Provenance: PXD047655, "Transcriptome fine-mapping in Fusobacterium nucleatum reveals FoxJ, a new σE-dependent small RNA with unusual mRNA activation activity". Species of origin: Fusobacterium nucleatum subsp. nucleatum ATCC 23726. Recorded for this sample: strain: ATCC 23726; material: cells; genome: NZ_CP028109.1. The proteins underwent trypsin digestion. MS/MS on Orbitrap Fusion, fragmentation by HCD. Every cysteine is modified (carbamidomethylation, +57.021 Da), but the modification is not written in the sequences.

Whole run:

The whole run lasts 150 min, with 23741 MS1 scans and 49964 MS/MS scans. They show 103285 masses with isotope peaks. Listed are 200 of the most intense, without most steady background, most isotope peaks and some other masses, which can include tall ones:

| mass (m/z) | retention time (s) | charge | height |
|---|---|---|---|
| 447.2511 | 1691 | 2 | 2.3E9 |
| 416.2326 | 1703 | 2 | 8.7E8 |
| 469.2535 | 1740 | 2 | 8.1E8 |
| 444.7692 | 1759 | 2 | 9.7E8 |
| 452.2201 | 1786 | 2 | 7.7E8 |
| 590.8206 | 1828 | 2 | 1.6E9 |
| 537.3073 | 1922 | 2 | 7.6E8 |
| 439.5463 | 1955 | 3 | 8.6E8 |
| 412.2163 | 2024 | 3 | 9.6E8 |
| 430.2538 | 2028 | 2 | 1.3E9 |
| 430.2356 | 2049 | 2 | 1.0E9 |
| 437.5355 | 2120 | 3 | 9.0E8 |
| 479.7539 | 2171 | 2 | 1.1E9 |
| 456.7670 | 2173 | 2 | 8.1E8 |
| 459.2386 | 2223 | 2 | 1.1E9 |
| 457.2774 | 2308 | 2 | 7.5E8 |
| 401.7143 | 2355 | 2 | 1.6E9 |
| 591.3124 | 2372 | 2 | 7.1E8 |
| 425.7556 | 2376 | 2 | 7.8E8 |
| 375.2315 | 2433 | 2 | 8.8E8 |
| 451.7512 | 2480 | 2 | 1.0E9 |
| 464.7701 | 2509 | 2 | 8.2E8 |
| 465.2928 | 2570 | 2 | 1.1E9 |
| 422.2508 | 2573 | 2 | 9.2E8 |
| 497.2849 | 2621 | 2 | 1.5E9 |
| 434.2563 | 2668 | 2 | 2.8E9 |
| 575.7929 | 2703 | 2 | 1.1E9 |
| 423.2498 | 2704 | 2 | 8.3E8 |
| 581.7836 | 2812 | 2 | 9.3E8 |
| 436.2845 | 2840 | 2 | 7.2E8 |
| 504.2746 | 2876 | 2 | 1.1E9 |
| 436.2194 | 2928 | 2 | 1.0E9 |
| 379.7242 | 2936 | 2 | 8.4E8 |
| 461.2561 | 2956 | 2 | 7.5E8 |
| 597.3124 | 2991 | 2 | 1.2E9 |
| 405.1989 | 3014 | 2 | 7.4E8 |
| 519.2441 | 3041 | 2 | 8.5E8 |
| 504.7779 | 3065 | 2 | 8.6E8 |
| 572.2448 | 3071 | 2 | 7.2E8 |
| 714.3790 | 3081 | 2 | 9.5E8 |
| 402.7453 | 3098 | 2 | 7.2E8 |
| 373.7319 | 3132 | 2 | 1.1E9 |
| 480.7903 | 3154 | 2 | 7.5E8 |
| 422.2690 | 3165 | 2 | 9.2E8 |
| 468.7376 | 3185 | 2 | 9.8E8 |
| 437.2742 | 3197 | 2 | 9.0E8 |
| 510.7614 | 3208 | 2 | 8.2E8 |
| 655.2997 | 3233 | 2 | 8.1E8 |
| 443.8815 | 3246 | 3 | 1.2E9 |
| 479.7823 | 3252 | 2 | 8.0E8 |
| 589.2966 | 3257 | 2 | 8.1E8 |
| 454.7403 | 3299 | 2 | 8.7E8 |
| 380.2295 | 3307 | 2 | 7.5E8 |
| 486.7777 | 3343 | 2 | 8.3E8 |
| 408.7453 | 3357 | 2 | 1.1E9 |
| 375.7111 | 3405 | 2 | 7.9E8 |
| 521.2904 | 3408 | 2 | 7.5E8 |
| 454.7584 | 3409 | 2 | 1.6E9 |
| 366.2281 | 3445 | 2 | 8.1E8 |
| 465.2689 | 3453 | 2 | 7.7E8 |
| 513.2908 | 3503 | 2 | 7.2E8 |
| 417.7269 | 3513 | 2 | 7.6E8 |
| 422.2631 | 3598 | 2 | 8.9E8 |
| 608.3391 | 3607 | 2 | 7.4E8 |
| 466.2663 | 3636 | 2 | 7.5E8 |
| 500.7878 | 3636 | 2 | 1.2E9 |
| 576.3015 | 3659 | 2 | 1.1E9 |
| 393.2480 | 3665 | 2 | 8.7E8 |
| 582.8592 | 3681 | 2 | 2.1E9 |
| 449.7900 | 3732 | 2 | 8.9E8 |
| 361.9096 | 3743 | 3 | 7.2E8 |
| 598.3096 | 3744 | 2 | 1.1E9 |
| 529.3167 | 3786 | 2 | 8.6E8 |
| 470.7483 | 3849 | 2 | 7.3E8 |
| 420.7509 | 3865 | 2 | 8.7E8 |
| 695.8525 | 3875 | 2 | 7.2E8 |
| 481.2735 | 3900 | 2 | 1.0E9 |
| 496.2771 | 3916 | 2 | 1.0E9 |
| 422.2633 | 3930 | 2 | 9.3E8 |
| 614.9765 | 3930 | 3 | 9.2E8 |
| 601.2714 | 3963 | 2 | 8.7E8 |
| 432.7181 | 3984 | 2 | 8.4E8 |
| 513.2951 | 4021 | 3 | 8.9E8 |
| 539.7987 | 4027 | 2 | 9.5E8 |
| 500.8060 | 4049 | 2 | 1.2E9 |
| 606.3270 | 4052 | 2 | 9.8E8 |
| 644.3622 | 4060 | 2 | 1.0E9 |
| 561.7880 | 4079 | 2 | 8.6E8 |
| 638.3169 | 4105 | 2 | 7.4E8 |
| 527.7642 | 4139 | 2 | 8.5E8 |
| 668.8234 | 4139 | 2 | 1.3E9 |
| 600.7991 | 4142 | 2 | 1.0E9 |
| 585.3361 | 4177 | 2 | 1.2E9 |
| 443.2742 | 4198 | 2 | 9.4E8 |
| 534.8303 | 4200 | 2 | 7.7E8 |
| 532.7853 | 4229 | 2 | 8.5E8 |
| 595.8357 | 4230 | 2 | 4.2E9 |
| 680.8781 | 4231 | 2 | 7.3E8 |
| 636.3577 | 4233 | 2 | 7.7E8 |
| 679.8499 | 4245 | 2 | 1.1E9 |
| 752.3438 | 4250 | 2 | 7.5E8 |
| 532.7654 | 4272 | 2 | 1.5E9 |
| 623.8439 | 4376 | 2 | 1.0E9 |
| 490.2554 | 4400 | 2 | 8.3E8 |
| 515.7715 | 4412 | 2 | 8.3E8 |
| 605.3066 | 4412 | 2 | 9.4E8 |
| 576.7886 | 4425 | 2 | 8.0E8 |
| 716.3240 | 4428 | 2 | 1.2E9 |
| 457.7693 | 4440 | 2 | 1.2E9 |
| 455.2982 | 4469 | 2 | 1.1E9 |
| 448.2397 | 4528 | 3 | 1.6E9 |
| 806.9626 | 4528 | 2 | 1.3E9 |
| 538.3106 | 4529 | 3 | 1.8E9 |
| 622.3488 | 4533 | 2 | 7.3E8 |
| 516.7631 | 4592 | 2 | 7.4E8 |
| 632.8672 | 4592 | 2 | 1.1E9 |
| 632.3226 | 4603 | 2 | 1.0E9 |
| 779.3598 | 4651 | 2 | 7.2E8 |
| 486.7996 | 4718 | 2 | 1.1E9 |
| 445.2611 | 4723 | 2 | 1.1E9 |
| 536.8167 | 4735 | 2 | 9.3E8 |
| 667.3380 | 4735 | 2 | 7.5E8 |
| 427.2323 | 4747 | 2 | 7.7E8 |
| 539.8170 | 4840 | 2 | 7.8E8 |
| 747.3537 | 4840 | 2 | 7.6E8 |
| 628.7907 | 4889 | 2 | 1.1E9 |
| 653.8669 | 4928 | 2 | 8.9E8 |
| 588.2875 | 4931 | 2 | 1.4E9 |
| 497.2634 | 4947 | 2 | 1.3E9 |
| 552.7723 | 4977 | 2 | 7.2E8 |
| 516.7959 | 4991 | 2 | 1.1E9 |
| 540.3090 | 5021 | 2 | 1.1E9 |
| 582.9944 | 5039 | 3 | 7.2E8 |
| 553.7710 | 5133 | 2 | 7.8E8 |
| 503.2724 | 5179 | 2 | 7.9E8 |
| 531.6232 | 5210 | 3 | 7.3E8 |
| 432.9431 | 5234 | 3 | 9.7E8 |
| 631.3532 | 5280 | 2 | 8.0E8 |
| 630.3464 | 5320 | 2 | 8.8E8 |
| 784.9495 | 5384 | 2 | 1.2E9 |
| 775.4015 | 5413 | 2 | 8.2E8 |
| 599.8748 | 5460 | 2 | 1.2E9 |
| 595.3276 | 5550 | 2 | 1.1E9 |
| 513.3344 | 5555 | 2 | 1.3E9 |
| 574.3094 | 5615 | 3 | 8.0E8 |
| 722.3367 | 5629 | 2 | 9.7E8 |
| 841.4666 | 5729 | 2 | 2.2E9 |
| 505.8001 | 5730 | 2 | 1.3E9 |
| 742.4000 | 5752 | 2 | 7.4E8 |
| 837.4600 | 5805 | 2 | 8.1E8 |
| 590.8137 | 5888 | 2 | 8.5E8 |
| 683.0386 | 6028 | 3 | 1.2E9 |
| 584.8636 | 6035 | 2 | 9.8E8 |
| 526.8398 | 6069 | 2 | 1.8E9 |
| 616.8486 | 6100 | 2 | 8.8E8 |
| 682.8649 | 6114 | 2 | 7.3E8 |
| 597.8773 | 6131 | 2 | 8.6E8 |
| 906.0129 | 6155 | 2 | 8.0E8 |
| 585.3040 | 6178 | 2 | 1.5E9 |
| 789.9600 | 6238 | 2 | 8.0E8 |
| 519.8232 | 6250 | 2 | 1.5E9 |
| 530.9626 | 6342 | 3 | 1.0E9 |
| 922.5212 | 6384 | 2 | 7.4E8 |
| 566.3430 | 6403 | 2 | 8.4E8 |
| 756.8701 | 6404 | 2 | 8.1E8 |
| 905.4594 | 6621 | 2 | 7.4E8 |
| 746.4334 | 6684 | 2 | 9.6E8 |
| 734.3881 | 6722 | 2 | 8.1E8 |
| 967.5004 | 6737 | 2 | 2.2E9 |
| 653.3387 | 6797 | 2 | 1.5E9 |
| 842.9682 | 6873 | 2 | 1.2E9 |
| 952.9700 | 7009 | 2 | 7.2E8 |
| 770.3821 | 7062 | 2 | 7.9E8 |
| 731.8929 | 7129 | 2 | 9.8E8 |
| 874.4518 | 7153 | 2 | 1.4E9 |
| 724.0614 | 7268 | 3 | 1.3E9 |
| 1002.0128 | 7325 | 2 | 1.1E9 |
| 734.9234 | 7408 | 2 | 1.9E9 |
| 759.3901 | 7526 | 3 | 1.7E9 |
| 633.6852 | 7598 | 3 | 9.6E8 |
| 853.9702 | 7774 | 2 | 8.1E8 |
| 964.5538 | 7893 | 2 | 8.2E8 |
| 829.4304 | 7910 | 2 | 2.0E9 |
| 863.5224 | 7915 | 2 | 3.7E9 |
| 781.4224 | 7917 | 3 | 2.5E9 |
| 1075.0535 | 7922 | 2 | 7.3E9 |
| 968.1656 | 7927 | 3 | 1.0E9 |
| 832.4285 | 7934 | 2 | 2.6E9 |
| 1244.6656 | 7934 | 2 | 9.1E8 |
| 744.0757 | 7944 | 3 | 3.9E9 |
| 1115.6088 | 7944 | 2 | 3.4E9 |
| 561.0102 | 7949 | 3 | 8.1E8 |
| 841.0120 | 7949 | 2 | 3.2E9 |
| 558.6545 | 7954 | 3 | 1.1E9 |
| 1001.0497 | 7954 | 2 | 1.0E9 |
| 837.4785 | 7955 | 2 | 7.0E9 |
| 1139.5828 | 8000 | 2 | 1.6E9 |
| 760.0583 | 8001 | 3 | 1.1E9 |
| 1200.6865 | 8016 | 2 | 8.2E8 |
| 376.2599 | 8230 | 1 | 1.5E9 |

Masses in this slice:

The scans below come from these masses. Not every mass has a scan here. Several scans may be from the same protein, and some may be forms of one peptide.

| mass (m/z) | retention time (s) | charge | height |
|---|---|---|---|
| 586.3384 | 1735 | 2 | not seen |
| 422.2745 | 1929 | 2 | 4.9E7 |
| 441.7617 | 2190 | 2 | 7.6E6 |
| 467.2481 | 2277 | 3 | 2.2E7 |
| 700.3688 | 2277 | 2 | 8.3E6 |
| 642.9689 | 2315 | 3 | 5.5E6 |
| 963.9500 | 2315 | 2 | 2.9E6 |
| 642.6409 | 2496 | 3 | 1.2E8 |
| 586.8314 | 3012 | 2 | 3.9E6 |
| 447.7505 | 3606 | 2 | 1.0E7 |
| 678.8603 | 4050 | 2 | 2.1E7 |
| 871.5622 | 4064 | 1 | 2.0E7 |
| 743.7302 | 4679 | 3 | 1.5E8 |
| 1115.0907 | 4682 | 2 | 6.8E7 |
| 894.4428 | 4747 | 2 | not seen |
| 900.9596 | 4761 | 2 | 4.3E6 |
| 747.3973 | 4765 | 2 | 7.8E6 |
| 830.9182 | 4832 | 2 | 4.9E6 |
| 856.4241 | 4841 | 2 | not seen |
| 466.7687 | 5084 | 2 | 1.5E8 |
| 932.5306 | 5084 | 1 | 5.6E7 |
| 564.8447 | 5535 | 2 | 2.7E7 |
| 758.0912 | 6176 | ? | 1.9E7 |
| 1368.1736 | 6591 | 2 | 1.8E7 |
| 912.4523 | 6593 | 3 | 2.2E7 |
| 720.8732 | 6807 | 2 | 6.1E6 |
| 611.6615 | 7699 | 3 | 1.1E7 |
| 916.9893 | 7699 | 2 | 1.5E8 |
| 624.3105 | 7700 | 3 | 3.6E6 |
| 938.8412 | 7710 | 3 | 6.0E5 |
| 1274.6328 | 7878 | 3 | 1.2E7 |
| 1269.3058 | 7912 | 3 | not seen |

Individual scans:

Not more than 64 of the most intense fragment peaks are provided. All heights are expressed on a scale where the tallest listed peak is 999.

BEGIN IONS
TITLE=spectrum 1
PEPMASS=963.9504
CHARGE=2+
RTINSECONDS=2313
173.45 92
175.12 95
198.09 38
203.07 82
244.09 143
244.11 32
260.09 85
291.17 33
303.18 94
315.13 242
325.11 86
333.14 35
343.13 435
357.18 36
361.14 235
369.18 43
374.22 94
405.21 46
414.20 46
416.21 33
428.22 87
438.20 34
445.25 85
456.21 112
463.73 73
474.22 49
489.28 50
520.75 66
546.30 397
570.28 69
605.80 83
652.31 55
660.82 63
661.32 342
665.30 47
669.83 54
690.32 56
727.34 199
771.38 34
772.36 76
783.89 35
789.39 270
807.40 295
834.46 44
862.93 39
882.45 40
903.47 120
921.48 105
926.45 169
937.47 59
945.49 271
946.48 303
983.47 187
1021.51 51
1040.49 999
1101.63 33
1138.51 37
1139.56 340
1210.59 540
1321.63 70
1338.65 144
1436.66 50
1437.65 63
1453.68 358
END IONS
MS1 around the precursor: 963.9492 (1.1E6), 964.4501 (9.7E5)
Shortlist:
* SDGTIN(+0.98)QAVGGHQDTAAGAR [99%]
Ion assignments: 175.12 [y1], 203.07 [b2], 244.09 [internal N(+0.98)Q], 260.09 [b3], 303.18 [y3], 315.13 [internal N(+0.98)QA], 333.14 [a4], 343.13 [b4-H2O], 357.18 [internal IN(+0.98)Q], 361.14 [b4], 374.22 [y4], 414.20 [internal N(+0.98)QAV], 428.22 [internal IN(+0.98)QA], 445.25 [y5], 456.21 [b5-H2O], 474.22 [b5], 520.75 [y11^2], 546.30 [y6], 570.28 [y12^2], 605.80 [y13^2], 660.82 [y14-H2O^2], 661.32 [y7], 669.83 [y14^2], 727.34 [y15^2], 771.38 [y8-H2O], 772.36 [y8-NH3], 783.89 [y16^2], 789.39 [y8], 862.93 [y18^2], 926.45 [y9], 983.47 [y10], 1040.49 [y11], 1138.51 [b12], 1139.56 [y12], 1210.59 [y13], 1321.63 [y14-NH3], 1338.65 [y14], 1436.66 [y15-NH3], 1453.68 [y15]

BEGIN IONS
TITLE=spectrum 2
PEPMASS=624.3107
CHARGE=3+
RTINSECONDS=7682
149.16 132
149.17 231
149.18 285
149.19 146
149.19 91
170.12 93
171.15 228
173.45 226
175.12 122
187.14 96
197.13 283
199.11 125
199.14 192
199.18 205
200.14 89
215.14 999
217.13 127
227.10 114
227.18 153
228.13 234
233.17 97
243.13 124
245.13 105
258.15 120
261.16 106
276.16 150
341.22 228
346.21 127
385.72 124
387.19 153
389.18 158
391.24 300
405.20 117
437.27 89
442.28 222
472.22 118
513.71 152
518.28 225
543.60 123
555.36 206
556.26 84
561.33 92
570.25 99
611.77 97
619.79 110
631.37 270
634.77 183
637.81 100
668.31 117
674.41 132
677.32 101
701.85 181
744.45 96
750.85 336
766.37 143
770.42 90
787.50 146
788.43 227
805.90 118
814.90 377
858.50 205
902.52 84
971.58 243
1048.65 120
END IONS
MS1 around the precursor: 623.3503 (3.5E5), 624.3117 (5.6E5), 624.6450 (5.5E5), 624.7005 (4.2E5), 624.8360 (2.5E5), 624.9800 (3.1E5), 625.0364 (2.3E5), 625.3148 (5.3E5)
Shortlist:
* EIPEYLEGIGELVPFK + a calcium ion in place of two protons (+37.947 Da) (site open) [40%]
* another sequence or form [60%]
Ion assignments: 215.14 [a2], 228.13 [internal GIG], 243.13 [b2], 391.24 [y3], 543.60 [y14^3], 701.85 [y12^2], 766.37 [y13^2], 805.90 [y14-H2O^2], 814.90 [y14^2]

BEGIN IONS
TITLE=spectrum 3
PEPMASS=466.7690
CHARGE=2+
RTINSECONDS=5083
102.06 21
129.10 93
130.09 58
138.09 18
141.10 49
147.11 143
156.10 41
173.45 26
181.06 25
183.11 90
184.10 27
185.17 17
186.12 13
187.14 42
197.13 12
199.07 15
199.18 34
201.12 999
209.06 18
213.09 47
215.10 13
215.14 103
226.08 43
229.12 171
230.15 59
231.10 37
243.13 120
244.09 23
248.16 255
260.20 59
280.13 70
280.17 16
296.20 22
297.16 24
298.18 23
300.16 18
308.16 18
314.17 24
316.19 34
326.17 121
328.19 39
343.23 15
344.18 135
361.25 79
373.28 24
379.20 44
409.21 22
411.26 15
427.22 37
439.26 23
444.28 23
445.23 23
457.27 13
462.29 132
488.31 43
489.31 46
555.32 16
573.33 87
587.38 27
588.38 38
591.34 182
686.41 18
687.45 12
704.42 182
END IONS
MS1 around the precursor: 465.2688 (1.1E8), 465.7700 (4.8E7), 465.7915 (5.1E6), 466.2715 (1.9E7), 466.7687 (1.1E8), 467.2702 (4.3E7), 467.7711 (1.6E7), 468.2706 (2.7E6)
Shortlist:
* DLIETLTK [99%]
Ion assignments: 102.06 [immonium E], 129.10 [y1-H2O], 130.09 [y1-NH3], 147.11 [y1], 187.14 [internal TL-CO], 197.13 [internal TL-H2O], 201.12 [a2], 213.09 [internal ET-H2O], 215.14 [internal TL], 229.12 [b2], 230.15 [y2-H2O], 231.10 [internal ET], 243.13 [internal IE], 248.16 [y2], 298.18 [internal TLT-H2O], 316.19 [internal TLT], 326.17 [internal IET-H2O], 343.23 [y3-H2O], 344.18 [internal IET], 361.25 [y3], 444.28 [y4-H2O], 445.23 [internal ETLT], 457.27 [internal LIET], 462.29 [y4], 573.33 [y5-H2O], 591.34 [y5], 686.41 [y6-H2O], 704.42 [y6]

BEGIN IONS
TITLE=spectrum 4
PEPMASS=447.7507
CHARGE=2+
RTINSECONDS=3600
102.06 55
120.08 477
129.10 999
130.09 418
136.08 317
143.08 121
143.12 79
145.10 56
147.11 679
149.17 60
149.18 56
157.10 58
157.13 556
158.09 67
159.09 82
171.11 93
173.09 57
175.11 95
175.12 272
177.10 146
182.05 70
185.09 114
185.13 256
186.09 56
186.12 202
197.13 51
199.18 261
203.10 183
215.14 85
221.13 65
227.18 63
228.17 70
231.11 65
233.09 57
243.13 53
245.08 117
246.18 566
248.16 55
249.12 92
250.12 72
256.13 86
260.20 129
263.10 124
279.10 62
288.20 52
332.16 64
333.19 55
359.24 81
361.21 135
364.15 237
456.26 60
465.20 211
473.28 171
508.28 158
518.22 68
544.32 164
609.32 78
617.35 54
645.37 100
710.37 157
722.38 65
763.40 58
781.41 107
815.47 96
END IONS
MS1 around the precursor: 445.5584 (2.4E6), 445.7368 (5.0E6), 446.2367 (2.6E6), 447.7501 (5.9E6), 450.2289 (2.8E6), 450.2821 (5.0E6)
Shortlist:
* LATTFDVK [99%]
Ion assignments: 120.08 [immonium F], 129.10 [y1-H2O], 130.09 [y1-NH3], 147.11 [y1], 157.13 [a2], 185.13 [b2], 228.17 [y2-H2O], 246.18 [y2], 361.21 [y3], 364.15 [internal TFD], 465.20 [internal TTFD], 508.28 [y4], 609.32 [y5], 710.37 [y6], 763.40 [y7-H2O], 781.41 [y7]

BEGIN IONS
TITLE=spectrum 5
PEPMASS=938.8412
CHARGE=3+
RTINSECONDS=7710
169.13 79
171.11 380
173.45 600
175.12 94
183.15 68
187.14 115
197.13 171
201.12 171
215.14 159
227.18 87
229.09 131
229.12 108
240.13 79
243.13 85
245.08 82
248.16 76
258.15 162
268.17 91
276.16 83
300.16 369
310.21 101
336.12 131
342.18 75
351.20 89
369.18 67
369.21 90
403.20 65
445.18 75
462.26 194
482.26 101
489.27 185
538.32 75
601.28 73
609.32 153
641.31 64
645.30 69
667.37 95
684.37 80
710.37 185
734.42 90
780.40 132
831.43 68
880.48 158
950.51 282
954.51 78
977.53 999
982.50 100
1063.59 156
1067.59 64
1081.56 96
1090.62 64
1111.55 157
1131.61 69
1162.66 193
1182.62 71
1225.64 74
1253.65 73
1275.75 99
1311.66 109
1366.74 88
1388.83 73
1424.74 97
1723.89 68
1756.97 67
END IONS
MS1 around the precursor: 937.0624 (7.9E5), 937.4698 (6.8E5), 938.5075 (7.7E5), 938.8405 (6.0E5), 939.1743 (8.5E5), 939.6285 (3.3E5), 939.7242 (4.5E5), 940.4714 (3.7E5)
Shortlist: none found

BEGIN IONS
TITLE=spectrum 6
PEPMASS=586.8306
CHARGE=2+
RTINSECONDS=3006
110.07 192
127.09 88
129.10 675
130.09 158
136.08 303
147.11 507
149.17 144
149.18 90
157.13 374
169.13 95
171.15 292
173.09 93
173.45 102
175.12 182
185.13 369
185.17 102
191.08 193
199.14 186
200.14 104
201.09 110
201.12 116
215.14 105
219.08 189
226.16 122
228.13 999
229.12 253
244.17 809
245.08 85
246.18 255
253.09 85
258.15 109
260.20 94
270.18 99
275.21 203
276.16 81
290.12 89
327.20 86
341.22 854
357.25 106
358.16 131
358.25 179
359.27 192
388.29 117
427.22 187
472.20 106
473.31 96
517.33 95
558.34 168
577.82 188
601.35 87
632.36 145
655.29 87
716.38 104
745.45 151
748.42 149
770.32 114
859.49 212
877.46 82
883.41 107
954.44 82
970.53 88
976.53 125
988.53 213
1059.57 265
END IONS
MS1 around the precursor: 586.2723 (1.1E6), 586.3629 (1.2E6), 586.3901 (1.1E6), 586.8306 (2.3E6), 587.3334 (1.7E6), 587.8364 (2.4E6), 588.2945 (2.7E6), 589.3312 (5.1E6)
Shortlist:
* IAENLDEIKK [99%]
Ion assignments: 129.10 [y1-H2O], 130.09 [y1-NH3], 147.11 [y1], 157.13 [a2], 185.13 [b2], 275.21 [y2], 358.16 [internal LDE], 388.29 [y3], 472.20 [internal ENLD], 517.33 [y4], 632.36 [y5], 745.45 [y6], 859.49 [y7], 970.53 [y8-H2O], 988.53 [y8], 1059.57 [y9]

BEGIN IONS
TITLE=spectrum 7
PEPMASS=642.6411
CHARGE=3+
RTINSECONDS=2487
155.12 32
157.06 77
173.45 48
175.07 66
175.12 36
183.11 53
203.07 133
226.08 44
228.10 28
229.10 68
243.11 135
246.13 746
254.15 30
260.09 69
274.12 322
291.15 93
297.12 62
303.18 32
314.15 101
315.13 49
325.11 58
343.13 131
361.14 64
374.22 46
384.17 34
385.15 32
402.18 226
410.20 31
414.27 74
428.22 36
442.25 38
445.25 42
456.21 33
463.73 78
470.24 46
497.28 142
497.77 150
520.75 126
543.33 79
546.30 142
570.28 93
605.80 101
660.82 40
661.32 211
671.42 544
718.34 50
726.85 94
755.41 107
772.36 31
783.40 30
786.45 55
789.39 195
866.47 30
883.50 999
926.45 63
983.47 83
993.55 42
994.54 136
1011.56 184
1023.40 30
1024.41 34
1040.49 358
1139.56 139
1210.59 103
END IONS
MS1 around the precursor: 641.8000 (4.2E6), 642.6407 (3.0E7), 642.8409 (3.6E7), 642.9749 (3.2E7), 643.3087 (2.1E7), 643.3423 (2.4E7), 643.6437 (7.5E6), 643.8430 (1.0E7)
Relative to scan 1, the neutral mass is about 0.98 Da lighter. Recurring here: scan 1's y9, y10, y11, y11^2, y12, y12^2, y13 and y13^2. Moved by the same mass, divided by the ion's charge: scan 1's y15^2 to 726.85, y16^2 to 783.40.
Shortlist:
* SDGTINQAVGGHQDTAAGAR [99%]
Ion assignments: 175.07 [a2], 175.12 [y1], 203.07 [b2], 260.09 [b3], 303.18 [y3], 314.15 [internal NQA], 343.13 [b4-H2O], 361.14 [b4], 374.22 [y4], 445.25 [y5], 456.21 [b5-H2O], 463.73 [y9^2], 520.75 [y11^2], 546.30 [y6], 570.28 [y12^2], 605.80 [y13^2], 660.82 [y14-H2O^2], 661.32 [y7], 718.34 [y15-NH3^2], 726.85 [y15^2], 772.36 [y8-NH3], 783.40 [y16^2], 789.39 [y8], 926.45 [y9], 983.47 [y10], 1040.49 [y11], 1139.56 [y12], 1210.59 [y13]
Probably co-isolated: CLQPDTRPGIK [z=2] - 274.12 [b2], 402.18 [b3], 414.27 [y4], 671.42 [y6], 786.45 [y7], 883.50 [y8], 1011.56 [y9]

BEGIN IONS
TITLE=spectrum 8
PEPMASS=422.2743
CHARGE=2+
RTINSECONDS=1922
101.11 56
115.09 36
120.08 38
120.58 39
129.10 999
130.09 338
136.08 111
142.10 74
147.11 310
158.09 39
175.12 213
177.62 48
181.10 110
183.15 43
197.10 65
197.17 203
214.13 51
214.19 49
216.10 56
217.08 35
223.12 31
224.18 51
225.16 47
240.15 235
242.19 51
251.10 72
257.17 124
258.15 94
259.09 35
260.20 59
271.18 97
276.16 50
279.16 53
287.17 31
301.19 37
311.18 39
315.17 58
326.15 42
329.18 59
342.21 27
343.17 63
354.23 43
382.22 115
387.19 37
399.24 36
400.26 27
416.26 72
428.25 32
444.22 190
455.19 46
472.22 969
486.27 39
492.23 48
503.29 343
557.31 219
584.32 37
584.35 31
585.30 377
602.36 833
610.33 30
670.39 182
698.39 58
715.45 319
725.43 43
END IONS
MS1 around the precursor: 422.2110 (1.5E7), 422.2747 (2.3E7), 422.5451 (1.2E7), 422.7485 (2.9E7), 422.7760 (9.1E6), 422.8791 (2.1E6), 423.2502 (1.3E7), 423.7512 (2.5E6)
Shortlist:
* KIVSGAIR [99%]
Ion assignments: 101.11 [a1], 158.09 [y1-NH3], 175.12 [y1], 214.19 [a2], 216.10 [internal SGA], 224.18 [b2-H2O], 225.16 [b2-NH3], 242.19 [b2], 271.18 [y2-NH3], 315.17 [internal VSGA], 329.18 [internal SGAI], 342.21 [y3-NH3], 399.24 [y4-NH3], 416.26 [y4], 486.27 [y5-NH3], 503.29 [y5], 584.35 [y6-H2O], 602.36 [y6], 715.45 [y7]

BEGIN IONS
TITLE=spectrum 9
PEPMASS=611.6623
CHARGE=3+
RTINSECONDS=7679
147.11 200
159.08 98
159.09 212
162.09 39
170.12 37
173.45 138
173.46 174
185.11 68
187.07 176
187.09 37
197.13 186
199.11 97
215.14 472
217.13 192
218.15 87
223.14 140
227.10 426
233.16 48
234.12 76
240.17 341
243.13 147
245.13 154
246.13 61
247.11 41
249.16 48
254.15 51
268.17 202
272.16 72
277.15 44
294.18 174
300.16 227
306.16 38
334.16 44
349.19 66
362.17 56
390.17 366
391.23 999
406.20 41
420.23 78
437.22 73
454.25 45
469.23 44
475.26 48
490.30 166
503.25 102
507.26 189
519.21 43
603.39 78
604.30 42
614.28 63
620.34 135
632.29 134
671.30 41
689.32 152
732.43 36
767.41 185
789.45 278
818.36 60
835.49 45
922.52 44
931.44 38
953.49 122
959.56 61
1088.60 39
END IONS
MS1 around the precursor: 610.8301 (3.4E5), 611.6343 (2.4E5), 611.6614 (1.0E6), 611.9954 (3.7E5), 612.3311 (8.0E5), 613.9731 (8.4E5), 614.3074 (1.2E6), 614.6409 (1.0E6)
Shortlist:
* EIPEYLEGIGELVPFK [99%]
Ion assignments: 147.11 [y1], 215.14 [a2], 243.13 [b2], 277.15 [y2-NH3], 294.18 [y2], 300.16 [internal LEG], 390.17 [internal PEY], 391.23 [y3], 406.20 [internal EYL], 469.23 [b4], 490.30 [y4], 503.25 [internal IPEY], 603.39 [y5], 604.30 [a5], 614.28 [b5-H2O], 632.29 [b5], 689.32 [internal PEYLEG], 732.43 [y6], 789.45 [y7], 931.44 [b8], 959.56 [y9], 1088.60 [y10]

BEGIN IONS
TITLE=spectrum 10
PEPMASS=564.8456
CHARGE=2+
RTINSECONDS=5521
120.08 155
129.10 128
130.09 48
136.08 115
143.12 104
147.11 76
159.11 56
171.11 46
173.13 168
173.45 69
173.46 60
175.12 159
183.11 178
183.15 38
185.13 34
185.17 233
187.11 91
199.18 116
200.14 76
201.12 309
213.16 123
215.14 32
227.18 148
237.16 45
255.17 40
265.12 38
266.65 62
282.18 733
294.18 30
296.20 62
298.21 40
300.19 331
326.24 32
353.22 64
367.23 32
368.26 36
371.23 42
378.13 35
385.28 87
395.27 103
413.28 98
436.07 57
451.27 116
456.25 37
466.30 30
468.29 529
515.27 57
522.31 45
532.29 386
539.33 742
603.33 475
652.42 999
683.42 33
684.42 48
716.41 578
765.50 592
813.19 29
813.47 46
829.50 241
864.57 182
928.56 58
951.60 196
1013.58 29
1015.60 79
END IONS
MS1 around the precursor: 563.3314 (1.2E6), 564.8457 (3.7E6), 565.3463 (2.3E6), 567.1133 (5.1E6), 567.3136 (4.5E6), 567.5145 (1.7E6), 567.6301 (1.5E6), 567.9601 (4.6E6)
Shortlist:
* ISVILAPLM(+15.99)R [99%]
Ion assignments: 173.13 [a2], 175.12 [y1], 183.11 [b2-H2O], 201.12 [b2], 282.18 [b3-H2O], 298.21 [internal ILA], 300.19 [b3], 326.24 [internal VIL], 385.28 [a4], 395.27 [b4-H2O], 413.28 [b4], 468.29 [y4-CH4SO], 515.27 [y4-NH3], 532.29 [y4], 539.33 [y5-CH4SO], 603.33 [y5], 652.42 [y6-CH4SO], 716.41 [y6], 765.50 [y7-CH4SO], 829.50 [y7], 864.57 [y8-CH4SO], 928.56 [y8], 951.60 [y9-CH4SO], 1015.60 [y9]

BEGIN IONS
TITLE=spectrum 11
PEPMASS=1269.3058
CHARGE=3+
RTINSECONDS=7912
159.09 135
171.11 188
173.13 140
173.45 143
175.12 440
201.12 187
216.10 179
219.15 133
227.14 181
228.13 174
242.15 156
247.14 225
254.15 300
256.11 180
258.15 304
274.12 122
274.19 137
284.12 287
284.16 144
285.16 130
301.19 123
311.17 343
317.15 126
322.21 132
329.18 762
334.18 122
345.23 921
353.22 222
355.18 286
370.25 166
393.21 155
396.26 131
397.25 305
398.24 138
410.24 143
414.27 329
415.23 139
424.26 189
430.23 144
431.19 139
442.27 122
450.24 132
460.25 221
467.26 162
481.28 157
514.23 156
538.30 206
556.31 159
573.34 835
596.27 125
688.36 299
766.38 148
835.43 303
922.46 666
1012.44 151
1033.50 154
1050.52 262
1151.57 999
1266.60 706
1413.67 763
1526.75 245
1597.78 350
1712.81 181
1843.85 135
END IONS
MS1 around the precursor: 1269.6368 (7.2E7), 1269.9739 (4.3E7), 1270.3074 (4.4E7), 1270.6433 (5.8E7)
Shortlist:
* ASLGLGGITSQLVSLHEEGLMDALFDTQSFDLDAVR [99%]
Ion assignments: 171.11 [internal LG], 173.13 [internal SL-CO], 175.12 [y1], 201.12 [internal SL], 216.10 [internal SQ], 228.13 [internal GLG], 242.15 [internal QL], 254.15 [b3-H2O], 258.15 [internal SLG], 274.19 [y2], 285.16 [internal GLGG], 301.19 [a4], 311.17 [b4-H2O], 317.15 [internal TSQ], 329.18 [b4], 345.23 [y3], 414.27 [a5], 424.26 [b5-H2O], 430.23 [internal ITSQ], 431.19 [internal EGLM], 442.27 [b5], 460.25 [y4], 481.28 [b6-H2O], 538.30 [b7-H2O], 556.31 [b7], 573.34 [y5], 688.36 [y6], 835.43 [y7], 922.46 [y8], 1033.50 [y9-NH3], 1050.52 [y9], 1151.57 [y10], 1266.60 [y11], 1413.67 [y12], 1526.75 [y13], 1597.78 [y14], 1712.81 [y15], 1843.85 [y16]

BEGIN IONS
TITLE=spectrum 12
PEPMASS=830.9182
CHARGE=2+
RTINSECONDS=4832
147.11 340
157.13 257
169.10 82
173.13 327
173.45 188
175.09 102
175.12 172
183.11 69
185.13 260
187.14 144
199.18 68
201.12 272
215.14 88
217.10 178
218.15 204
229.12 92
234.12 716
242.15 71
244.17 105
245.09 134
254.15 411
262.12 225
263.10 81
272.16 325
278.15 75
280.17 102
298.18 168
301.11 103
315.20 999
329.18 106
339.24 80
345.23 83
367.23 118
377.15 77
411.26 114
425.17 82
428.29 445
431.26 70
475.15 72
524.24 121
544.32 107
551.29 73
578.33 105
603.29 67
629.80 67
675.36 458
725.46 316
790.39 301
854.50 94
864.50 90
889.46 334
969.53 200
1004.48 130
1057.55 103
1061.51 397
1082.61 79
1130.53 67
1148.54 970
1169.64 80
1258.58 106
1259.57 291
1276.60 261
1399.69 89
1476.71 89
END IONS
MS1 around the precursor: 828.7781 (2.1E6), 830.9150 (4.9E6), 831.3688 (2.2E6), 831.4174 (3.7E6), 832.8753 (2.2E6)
Shortlist:
* ALSLQSGDVDMAQGIR [99%]
Ion assignments: 157.13 [a2], 173.13 [internal LS-CO], 175.12 [y1], 183.11 [internal LS-H2O], 185.13 [b2], 201.12 [internal LS], 242.15 [internal LQ], 244.17 [a3], 254.15 [b3-H2O], 272.16 [b3], 329.18 [internal SLQ], 345.23 [y3], 367.23 [b4-H2O], 544.32 [y5], 629.80 [y12-H2O^2], 675.36 [y6], 790.39 [y7], 889.46 [y8], 1004.48 [y9], 1061.51 [y10], 1130.53 [y11-H2O], 1148.54 [y11], 1258.58 [y12-H2O], 1259.57 [y12-NH3], 1276.60 [y12], 1476.71 [y14]
Probably co-isolated: NFDDSLDEPTVLPAK [z=2] - 147.11 [y1], 218.15 [y2], 262.12 [b2], 315.20 [y3], 377.15 [b3], 428.29 [y4], 725.46 [y7], 854.50 [y8], 969.53 [y9], 1082.61 [y10], 1169.64 [y11], 1399.69 [y13]

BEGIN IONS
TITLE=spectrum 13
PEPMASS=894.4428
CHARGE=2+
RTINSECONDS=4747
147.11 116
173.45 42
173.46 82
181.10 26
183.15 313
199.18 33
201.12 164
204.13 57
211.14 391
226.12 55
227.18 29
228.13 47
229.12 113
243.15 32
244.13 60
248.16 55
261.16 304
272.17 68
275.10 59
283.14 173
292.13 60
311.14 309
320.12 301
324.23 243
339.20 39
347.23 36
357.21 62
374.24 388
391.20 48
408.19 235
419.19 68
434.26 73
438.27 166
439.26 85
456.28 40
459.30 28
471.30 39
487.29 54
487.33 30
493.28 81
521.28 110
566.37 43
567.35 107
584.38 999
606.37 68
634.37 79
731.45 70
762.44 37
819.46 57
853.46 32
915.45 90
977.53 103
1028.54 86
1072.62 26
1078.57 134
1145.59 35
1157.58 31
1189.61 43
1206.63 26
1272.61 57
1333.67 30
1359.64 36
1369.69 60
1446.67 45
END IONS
Shortlist:
* DGFVYQTGTGGASLSVTK [99%]
Ion assignments: 147.11 [y1], 248.16 [y2], 292.13 [a3], 320.12 [b3], 347.23 [y3], 391.20 [a4], 419.19 [b4], 434.26 [y4], 762.44 [y8], 819.46 [y9], 977.53 [y11], 1078.57 [y12], 1189.61 [y13-NH3], 1206.63 [y13], 1369.69 [y14]

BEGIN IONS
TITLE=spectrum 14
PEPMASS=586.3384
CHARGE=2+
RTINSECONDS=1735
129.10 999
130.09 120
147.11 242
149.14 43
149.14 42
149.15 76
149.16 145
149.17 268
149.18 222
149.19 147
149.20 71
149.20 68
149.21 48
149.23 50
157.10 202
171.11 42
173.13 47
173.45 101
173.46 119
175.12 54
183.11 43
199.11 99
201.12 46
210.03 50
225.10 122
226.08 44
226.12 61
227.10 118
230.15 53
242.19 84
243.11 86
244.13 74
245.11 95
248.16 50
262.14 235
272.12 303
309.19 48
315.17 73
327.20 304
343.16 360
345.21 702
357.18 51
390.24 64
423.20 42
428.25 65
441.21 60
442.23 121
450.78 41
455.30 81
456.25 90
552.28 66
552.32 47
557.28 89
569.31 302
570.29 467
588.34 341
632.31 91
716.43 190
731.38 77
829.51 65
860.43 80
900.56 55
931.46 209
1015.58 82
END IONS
Shortlist:
* GVDAIKPTKN(+0.98)K [99%]
Ion assignments: 129.10 [a2], 130.09 [y1-NH3], 147.11 [y1], 157.10 [b2], 244.13 [a3], 245.11 [y2-NH3], 262.14 [y2], 272.12 [b3], 309.19 [internal KPT-H2O], 315.17 [a4], 327.20 [internal KPT], 343.16 [b4], 390.24 [y3], 428.25 [a5], 442.23 [internal PTKN(+0.98)], 450.78 [y8^2], 455.30 [internal KPTK], 456.25 [b5], 588.34 [y5], 716.43 [y6], 829.51 [y7], 900.56 [y8], 1015.58 [y9]

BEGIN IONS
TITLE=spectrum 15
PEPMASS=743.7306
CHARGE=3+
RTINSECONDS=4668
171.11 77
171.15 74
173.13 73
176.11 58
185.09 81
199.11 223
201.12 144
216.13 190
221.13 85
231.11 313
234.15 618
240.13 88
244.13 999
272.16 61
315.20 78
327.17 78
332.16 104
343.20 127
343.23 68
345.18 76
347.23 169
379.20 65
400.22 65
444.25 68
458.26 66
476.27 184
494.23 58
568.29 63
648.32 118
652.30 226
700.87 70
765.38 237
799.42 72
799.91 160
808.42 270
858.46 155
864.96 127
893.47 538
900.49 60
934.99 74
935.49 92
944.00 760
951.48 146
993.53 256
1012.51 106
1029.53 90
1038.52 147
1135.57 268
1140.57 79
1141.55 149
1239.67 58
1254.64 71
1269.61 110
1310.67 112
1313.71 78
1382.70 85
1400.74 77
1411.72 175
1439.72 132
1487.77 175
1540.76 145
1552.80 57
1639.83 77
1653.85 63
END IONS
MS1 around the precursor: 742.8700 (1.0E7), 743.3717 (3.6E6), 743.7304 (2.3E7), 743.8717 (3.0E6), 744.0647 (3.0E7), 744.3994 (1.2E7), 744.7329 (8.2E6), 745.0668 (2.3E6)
Shortlist:
* SGVVTGIQSSGLREPLGDEISK [99%]
Ion assignments: 171.11 [internal GI], 173.13 [internal VT-CO], 201.12 [internal VT], 216.13 [a3], 234.15 [y2], 244.13 [b3], 272.16 [internal TGI], 315.20 [a4], 343.20 [b4], 345.18 [internal SSGL], 347.23 [y3], 400.22 [internal TGIQ], 444.25 [b5], 458.26 [y4-H2O], 476.27 [y4], 648.32 [y6], 700.87 [y13^2], 799.42 [y15-H2O^2], 799.91 [y15-NH3^2], 808.42 [y15^2], 858.46 [y8], 864.96 [y16^2], 893.47 [y17^2], 934.99 [y18-H2O^2], 935.49 [y18-NH3^2], 944.00 [y18^2], 993.53 [y19^2], 1239.67 [y11-NH3], 1313.71 [y12], 1400.74 [y13], 1487.77 [y14]
Probably co-isolated: FTTPSSVLGTDTMK [z=2] - 379.20 [y3], 494.23 [y4], 652.30 [y6], 765.38 [y7], 951.48 [y9], 1038.52 [y10], 1135.57 [y11]

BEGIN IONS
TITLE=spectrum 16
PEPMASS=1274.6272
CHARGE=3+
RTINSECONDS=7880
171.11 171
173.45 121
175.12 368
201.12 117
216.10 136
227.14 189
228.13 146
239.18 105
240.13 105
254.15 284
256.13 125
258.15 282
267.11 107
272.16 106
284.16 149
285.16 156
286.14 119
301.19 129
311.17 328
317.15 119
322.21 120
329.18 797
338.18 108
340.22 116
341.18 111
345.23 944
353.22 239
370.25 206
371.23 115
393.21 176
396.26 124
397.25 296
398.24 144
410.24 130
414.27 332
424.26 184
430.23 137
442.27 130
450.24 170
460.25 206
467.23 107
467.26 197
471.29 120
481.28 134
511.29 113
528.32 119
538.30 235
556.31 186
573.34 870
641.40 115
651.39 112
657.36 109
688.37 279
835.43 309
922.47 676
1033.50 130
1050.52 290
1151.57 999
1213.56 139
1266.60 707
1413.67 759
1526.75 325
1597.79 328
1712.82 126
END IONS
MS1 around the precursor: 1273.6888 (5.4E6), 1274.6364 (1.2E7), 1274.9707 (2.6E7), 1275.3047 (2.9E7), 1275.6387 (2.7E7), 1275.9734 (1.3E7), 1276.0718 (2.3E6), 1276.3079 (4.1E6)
Compared with scan 11, the neutral mass is about 15.96 Da heavier. Recurring here: that scan's y8, y9, y10, y11, y12, y13, y14 and y15.
Shortlist:
* ASLGLGGITSQLVSLHEEGLM(+15.99)DALFDTQSFDLDAVR [90%]
Ion assignments: 171.11 [internal LG], 175.12 [y1], 201.12 [internal SL], 216.10 [internal SQ], 228.13 [internal GLG], 240.13 [internal SLG-H2O], 254.15 [b3-H2O], 258.15 [internal SLG], 267.11 [internal HE], 272.16 [b3], 285.16 [internal GLGG], 286.14 [internal DAV], 301.19 [a4], 311.17 [b4-H2O], 317.15 [internal TSQ], 329.18 [b4], 338.18 [internal SLH], 345.23 [y3], 371.23 [internal SLGL], 414.27 [a5], 424.26 [b5-H2O], 430.23 [internal ITSQ], 442.27 [b5], 460.25 [y4], 467.23 [internal SLHE], 481.28 [b6-H2O], 528.32 [a7], 538.30 [b7-H2O], 556.31 [b7], 573.34 [y5], 651.39 [b8-H2O], 688.37 [y6], 835.43 [y7], 922.47 [y8], 1033.50 [y9-NH3], 1050.52 [y9], 1151.57 [y10], 1266.60 [y11], 1413.67 [y12], 1526.75 [y13], 1597.79 [y14], 1712.82 [y15]

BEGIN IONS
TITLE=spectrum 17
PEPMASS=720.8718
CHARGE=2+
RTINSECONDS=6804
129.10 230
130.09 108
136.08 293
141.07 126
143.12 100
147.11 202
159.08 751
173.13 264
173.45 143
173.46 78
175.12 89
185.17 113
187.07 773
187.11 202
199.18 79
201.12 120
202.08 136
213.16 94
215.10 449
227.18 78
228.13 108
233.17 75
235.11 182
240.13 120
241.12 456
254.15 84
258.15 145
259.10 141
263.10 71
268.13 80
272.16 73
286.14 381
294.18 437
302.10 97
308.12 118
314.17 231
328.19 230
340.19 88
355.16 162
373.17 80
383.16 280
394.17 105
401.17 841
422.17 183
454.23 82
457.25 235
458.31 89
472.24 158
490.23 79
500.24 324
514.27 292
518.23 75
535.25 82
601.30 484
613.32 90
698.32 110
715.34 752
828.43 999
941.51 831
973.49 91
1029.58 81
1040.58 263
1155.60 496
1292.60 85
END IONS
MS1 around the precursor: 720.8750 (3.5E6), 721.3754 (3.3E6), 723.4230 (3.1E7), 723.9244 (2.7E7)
Shortlist:
* N(+0.98)AVDVIINSGYFK [98%]
Ion assignments: 129.10 [y1-H2O], 130.09 [y1-NH3], 136.08 [immonium Y], 147.11 [y1], 159.08 [a2], 185.17 [internal VI-CO], 187.07 [b2], 187.11 [internal VD-CO], 199.18 [internal II-CO], 202.08 [internal NS], 213.16 [internal VI], 215.10 [internal VD], 227.18 [internal II], 228.13 [internal IN], 258.15 [a3], 259.10 [internal NSG], 268.13 [b3-H2O], 286.14 [b3], 294.18 [y2], 308.12 [internal SGY], 314.17 [internal VDV], 328.19 [internal DVI], 373.17 [a4], 383.16 [b4-H2O], 401.17 [b4], 422.17 [internal NSGY], 457.25 [y3], 472.24 [a5], 500.24 [b5], 514.27 [y4], 601.30 [y5], 613.32 [b6], 698.32 [y6-NH3], 715.34 [y6], 828.43 [y7], 941.51 [y8], 1040.58 [y9], 1155.60 [y10]

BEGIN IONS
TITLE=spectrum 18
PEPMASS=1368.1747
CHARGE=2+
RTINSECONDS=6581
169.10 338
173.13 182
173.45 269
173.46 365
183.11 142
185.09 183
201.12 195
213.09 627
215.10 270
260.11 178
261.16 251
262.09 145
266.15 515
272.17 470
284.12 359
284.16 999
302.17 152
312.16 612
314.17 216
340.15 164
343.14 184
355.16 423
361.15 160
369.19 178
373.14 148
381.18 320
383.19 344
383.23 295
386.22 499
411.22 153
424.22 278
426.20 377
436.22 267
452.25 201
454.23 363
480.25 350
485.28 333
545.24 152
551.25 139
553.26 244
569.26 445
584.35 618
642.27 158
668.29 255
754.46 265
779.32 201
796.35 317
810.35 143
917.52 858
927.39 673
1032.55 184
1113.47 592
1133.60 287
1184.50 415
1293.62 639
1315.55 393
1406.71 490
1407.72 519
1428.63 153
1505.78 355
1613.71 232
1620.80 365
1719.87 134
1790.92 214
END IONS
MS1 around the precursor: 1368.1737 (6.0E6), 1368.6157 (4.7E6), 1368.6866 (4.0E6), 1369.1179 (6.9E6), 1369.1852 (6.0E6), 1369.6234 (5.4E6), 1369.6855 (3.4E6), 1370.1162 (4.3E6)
Shortlist:
* VTTVCTPGEAVDVICTDYGIVVNPR [99%]
Ion assignments: 173.13 [a2], 183.11 [b2-H2O], 201.12 [b2], 272.17 [y2], 284.12 [internal PGE], 284.16 [b3-H2O], 302.17 [b3], 343.14 [internal TVC-H2O], 355.16 [internal PGEA], 361.15 [internal TVC], 369.19 [y3-NH3], 383.23 [b4-H2O], 386.22 [y3], 454.23 [internal PGEAV], 485.28 [y4], 569.26 [internal PGEAVD], 584.35 [y5], 754.46 [y7], 917.52 [y8], 1032.55 [y9], 1133.60 [y10], 1293.62 [y11], 1406.71 [y12], 1407.72 [y12+i], 1505.78 [y13], 1620.80 [y14], 1719.87 [y15], 1790.92 [y16]
Probably co-isolated: VDVPAPDVNTNGQIMAWMQDEYNK [z=2] - 215.10 [b2], 261.16 [y2], 314.17 [b3], 411.22 [b4], 424.22 [y3], 553.26 [y4], 668.29 [y5], 796.35 [y6], 927.39 [y7], 1113.47 [y8], 1184.50 [y9], 1315.55 [y10], 1428.63 [y11], 1613.71 [y13]

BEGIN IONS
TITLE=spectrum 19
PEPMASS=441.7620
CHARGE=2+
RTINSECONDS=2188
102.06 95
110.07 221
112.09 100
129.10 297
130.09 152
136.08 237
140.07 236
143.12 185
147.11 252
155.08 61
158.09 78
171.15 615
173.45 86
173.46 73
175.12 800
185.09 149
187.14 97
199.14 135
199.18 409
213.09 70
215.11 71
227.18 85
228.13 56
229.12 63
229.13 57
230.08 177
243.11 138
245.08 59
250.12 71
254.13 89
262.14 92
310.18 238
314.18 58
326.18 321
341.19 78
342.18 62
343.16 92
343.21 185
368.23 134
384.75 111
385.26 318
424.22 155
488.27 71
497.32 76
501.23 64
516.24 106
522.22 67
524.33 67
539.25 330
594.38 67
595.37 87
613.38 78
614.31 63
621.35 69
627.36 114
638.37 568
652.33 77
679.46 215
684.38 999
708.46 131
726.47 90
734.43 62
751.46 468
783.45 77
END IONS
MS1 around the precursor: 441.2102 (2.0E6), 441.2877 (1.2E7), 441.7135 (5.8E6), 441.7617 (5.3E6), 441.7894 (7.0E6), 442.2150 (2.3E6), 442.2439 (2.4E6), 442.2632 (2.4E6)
Shortlist:
* VVGGGAVPAR [99%]
Ion assignments: 112.09 [immonium R-NH3], 158.09 [y1-NH3], 171.15 [a2], 175.12 [y1], 199.14 [b2], 228.13 [internal GAV], 229.13 [y2-NH3], 243.11 [internal GGGA], 314.18 [y7^2], 326.18 [y3-NH3], 343.21 [y3], 627.36 [y7], 684.38 [y8], 783.45 [y9]

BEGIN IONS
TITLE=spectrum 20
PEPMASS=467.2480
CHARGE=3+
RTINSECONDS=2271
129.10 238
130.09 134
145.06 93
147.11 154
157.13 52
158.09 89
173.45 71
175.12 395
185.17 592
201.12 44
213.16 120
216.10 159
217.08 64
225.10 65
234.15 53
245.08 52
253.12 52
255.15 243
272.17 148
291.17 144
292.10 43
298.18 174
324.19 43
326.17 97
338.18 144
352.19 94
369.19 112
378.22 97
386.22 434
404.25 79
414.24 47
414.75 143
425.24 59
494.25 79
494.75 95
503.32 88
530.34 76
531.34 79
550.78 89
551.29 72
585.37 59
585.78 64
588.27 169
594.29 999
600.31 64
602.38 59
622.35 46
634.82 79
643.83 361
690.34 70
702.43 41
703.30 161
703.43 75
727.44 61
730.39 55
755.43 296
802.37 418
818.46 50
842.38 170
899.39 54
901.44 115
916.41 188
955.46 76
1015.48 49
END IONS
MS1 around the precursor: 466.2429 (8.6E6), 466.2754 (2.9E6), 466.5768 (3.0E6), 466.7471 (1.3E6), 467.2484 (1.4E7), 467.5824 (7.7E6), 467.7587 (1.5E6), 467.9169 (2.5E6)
Shortlist:
* IVSGAIRDSDNPR [99%]
Ion assignments: 145.06 [internal SG], 158.09 [y1-NH3], 175.12 [y1], 185.17 [a2], 213.16 [b2], 216.10 [internal SGA], 255.15 [y2-NH3], 272.17 [y2], 369.19 [y3-NH3], 386.22 [y3], 585.78 [y11-NH3^2], 588.27 [y5], 594.29 [y11^2], 634.82 [y12-H2O^2], 643.83 [y12^2], 703.30 [y6], 842.38 [y7-NH3], 955.46 [y8-NH3]

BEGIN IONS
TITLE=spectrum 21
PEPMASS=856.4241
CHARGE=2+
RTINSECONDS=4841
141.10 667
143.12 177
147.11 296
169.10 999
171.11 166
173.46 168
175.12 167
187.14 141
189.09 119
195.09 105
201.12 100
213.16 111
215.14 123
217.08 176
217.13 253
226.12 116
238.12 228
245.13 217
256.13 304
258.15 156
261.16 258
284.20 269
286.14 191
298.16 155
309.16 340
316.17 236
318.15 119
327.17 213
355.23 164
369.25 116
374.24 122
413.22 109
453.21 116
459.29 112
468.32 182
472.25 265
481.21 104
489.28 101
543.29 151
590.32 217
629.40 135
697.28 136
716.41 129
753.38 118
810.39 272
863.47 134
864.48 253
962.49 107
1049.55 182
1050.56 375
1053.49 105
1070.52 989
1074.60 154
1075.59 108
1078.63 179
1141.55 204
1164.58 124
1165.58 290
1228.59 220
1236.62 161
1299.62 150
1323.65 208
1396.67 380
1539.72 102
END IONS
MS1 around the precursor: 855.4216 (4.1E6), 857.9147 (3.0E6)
Shortlist:
* APFPASAPYGYSELNK [99%]
Ion assignments: 141.10 [a2], 147.11 [y1], 169.10 [b2], 189.09 [internal SE-CO], 217.08 [internal SE], 217.13 [internal PF-CO], 238.12 [internal PAS-H2O], 245.13 [internal PF], 256.13 [internal PAS], 261.16 [y2], 298.16 [b3-H2O], 316.17 [b3], 318.15 [internal PYG], 327.17 [internal PASA], 374.24 [y3], 413.22 [b4], 481.21 [internal PYGY], 590.32 [y5], 697.28 [internal PYGYSE], 753.38 [y6], 810.39 [y7], 1053.49 [y9-NH3], 1070.52 [y9], 1141.55 [y10], 1228.59 [y11], 1299.62 [y12], 1396.67 [y13]
Probably co-isolated: VADTSADWFNIRGEK [z=2] - 171.11 [b2], 286.14 [b3], 489.28 [y4], 716.41 [y6], 863.47 [y7], 1049.55 [y8], 1164.58 [y9]

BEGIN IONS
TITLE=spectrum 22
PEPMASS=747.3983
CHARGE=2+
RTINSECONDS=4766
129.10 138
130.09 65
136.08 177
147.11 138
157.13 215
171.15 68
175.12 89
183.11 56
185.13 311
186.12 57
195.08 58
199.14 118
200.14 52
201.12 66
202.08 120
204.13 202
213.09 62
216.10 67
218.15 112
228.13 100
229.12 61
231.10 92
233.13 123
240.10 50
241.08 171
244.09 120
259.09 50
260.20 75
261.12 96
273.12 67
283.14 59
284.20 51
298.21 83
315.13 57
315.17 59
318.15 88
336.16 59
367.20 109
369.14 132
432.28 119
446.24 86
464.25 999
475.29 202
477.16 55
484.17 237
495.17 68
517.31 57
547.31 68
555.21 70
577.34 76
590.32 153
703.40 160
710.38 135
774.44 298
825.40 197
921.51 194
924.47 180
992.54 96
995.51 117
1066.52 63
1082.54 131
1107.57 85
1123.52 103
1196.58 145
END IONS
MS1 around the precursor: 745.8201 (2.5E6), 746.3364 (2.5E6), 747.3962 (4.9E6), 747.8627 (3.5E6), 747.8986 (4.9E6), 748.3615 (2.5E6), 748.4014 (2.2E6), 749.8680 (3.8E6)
Shortlist:
* LAINSAVDYDTIAK [99%]
Ion assignments: 129.10 [y1-H2O], 130.09 [y1-NH3], 136.08 [immonium Y], 147.11 [y1], 157.13 [a2], 185.13 [b2], 200.14 [y2-H2O], 201.12 [y2-NH3], 218.15 [y2], 273.12 [internal NSA], 298.21 [b3], 315.17 [internal INS], 432.28 [y4], 495.17 [internal DYDT], 547.31 [y5], 710.38 [y6], 825.40 [y7], 924.47 [y8], 995.51 [y9], 1082.54 [y10], 1196.58 [y11]
Probably co-isolated: EEQDAFALDSQLK [z=2] - 259.09 [b2], 260.20 [y2], 475.29 [y4], 590.32 [y5], 703.40 [y6], 774.44 [y7], 921.51 [y8], 992.54 [y9], 1107.57 [y10]

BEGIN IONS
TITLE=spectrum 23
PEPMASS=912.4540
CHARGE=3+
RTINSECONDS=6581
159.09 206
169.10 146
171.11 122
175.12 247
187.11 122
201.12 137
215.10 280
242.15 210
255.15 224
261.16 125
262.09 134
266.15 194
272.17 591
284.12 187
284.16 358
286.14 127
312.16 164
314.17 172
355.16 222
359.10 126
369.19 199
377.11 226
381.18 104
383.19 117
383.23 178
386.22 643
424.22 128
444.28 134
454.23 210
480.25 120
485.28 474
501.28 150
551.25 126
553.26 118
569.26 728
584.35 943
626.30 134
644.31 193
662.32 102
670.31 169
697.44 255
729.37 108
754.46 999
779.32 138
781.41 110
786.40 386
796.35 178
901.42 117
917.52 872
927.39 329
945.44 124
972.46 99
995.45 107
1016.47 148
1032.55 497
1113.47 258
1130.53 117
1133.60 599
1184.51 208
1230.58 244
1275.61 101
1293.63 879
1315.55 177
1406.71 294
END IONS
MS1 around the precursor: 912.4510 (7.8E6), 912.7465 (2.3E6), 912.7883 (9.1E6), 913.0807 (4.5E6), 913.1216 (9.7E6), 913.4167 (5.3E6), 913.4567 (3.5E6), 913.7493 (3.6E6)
The same neutral mass as scan 18, at another charge and at about the same time. Shared peaks include that scan's y4, y5, y7, y8, y9, y10, y11 and y12.
Shortlist:
* VTTVCTPGEAVDVICTDYGIVVNPR [99%]
Ion assignments: 171.11 [internal AV], 175.12 [y1], 201.12 [b2], 255.15 [y2-NH3], 262.09 [internal CT], 272.17 [y2], 284.12 [internal PGE], 284.16 [b3-H2O], 286.14 [internal AVD], 355.16 [internal PGEA], 359.10 [internal CTD-H2O], 369.19 [y3-NH3], 377.11 [internal CTD], 383.23 [b4-H2O], 386.22 [y3], 454.23 [internal PGEAV], 485.28 [y4], 569.26 [internal PGEAVD], 584.35 [y5], 644.31 [b6-H2O], 662.32 [b6], 697.44 [y6], 754.46 [y7], 917.52 [y8], 945.44 [b9], 1016.47 [b10], 1032.55 [y9], 1133.60 [y10], 1230.58 [b12], 1275.61 [y11-H2O], 1293.63 [y11], 1406.71 [y12]
Probably co-isolated: VDVPAPDVNTNGQIMAWMQDEYNK [z=3] - 215.10 [b2], 261.16 [y2], 314.17 [b3], 424.22 [y3], 553.26 [y4], 796.35 [y6], 927.39 [y7], 1113.47 [y8], 1184.51 [y9], 1315.55 [y10]

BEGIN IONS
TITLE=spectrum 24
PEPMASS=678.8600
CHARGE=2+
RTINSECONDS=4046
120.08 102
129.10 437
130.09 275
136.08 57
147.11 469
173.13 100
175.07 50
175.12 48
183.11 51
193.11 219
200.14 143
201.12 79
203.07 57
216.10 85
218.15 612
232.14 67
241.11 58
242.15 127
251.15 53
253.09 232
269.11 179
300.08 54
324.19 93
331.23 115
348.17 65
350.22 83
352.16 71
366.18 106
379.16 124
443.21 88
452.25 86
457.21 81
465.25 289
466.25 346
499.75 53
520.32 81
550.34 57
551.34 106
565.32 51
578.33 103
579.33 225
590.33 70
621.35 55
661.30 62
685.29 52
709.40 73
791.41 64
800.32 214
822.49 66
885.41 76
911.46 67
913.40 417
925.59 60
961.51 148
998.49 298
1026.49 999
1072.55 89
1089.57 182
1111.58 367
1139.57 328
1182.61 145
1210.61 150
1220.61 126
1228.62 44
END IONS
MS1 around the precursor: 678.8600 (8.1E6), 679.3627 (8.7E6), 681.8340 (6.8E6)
Shortlist:
* DSDNPRDLLIAK [99%]
Ion assignments: 129.10 [y1-H2O], 130.09 [y1-NH3], 147.11 [y1], 175.07 [a2], 200.14 [y2-H2O], 201.12 [y2-NH3], 203.07 [b2], 218.15 [y2], 300.08 [b3-H2O], 331.23 [y3], 457.21 [b8^2], 520.32 [y9^2], 621.35 [y11^2], 685.29 [b6], 800.32 [b7], 885.41 [a8], 913.40 [b8], 925.59 [y8], 998.49 [a9], 1026.49 [b9], 1111.58 [a10], 1139.57 [b10], 1182.61 [a11], 1210.61 [b11]
Probably co-isolated: HMQGLLPYGEGR [z=2] - 175.12 [y1], 232.14 [y2], 269.11 [b2], 791.41 [y7], 961.51 [y9], 1089.57 [y10], 1220.61 [y11]

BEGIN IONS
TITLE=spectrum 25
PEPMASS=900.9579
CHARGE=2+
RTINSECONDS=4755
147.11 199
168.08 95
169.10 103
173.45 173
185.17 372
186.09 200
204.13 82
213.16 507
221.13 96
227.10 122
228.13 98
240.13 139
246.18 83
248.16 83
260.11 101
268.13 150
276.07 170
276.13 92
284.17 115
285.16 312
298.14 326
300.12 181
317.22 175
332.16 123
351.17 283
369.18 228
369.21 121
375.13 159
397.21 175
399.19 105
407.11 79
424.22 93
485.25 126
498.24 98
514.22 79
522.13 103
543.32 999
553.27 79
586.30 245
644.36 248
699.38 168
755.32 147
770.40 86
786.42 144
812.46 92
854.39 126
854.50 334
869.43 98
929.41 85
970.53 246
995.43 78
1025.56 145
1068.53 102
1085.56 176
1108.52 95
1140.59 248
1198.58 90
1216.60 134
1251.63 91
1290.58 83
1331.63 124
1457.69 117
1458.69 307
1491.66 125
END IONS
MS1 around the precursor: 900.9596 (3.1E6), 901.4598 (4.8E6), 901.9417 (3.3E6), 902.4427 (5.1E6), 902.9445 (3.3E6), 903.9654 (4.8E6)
Shortlist:
* QGVTFQN(+0.98)GNPLTPEAVK [99%]
Ion assignments: 147.11 [y1], 168.08 [b2-H2O], 186.09 [b2], 246.18 [y2], 268.13 [b3-NH3], 285.16 [b3], 298.14 [internal PEA], 317.22 [y3], 369.18 [b4-NH3], 397.21 [internal PEAV], 399.19 [internal TPEA], 543.32 [y5], 644.36 [y6], 854.50 [y8], 929.41 [b9-H2O], 1025.56 [y10], 1140.59 [y11], 1251.63 [y12-NH3]

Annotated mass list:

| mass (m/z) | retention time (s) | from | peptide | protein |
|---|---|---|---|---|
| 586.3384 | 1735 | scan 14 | GVDAIKPTKN(+0.98)K | citF |
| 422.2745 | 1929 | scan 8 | KIVSGAIR | citF |
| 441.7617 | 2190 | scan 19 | VVGGGAVPAR | ABC transporter, substrate-binding protein, family 5 (D5RCI9) |
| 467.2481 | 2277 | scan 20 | IVSGAIRDSDNPR | citF |
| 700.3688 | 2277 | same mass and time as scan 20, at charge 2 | IVSGAIRDSDNPR | citF |
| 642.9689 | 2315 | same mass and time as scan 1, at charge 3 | SDGTIN(+0.98)QAVGGHQDTAAGAR | citF |
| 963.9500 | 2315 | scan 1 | SDGTIN(+0.98)QAVGGHQDTAAGAR | citF |
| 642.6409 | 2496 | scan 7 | SDGTINQAVGGHQDTAAGAR | citF |
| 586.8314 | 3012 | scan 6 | IAENLDEIKK | ABC transporter, substrate-binding protein, family 5 (D5RCI9) |
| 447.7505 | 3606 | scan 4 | LATTFDVK | ABC transporter, substrate-binding protein, family 5 (D5RCI9) |
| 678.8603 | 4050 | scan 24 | DSDNPRDLLIAK | citF |
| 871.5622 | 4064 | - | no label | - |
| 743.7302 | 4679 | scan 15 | SGVVTGIQSSGLREPLGDEISK | citF |
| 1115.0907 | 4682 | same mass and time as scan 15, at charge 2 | SGVVTGIQSSGLREPLGDEISK | citF |
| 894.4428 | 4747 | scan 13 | DGFVYQTGTGGASLSVTK | citF |
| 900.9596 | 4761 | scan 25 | QGVTFQN(+0.98)GNPLTPEAVK | ABC transporter, substrate-binding protein, family 5 (D5RCI9) |
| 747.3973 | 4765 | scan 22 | LAINSAVDYDTIAK | ABC transporter, substrate-binding protein, family 5 (D5RCI9) |
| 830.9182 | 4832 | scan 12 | ALSLQSGDVDMAQGIR | ABC transporter, substrate-binding protein, family 5 (D5RCI9) |
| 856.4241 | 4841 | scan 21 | APFPASAPYGYSELNK | ABC transporter, substrate-binding protein, family 5 (D5RCI9) |
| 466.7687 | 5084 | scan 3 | DLIETLTK | citF |
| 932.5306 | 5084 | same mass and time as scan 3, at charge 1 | DLIETLTK | citF |
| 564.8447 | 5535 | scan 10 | ISVILAPLM(+15.99)R | citF |
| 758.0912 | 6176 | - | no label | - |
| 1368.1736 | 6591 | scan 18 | VTTVCTPGEAVDVICTDYGIVVNPR | citF |
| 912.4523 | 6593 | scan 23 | VTTVCTPGEAVDVICTDYGIVVNPR | citF |
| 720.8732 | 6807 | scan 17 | N(+0.98)AVDVIINSGYFK | citF |
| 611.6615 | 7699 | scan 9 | EIPEYLEGIGELVPFK | citF |
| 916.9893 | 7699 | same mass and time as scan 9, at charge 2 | EIPEYLEGIGELVPFK | citF |
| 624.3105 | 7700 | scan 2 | EIPEYLEGIGELVPFK and a calcium ion in place of two protons (+37.947 Da), position not fixed by the fragments (only a guess) | citF, if the peptide is right |
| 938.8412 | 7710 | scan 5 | no label | - |
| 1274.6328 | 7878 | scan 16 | ASLGLGGITSQLVSLHEEGLM(+15.99)DALFDTQSFDLDAVR | citF |
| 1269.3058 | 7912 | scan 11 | ASLGLGGITSQLVSLHEEGLMDALFDTQSFDLDAVR | citF |

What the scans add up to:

- Scans 1, 3, 7, 8, 9, 10, 11, 13, 14, 15, 16, 17, 18, 20, 23 and 24: 13 peptides of Citrate lyase alpha chain (citF, D5RB15). These scans cover residues 11-37, 119-140, 243-293, 306-341, 392-421, 431-455 and 458-465 of its 516 residues. Scan 2 may belong here too.
- Scans 4, 6, 12, 19, 21, 22 and 25: 7 peptides of ABC transporter, substrate-binding protein, family 5 (HMPREF0397_0924, D5RCI9). These scans cover residues 122-138, 250-265, 307-346, 416-425 and 475-482 of its 538 residues.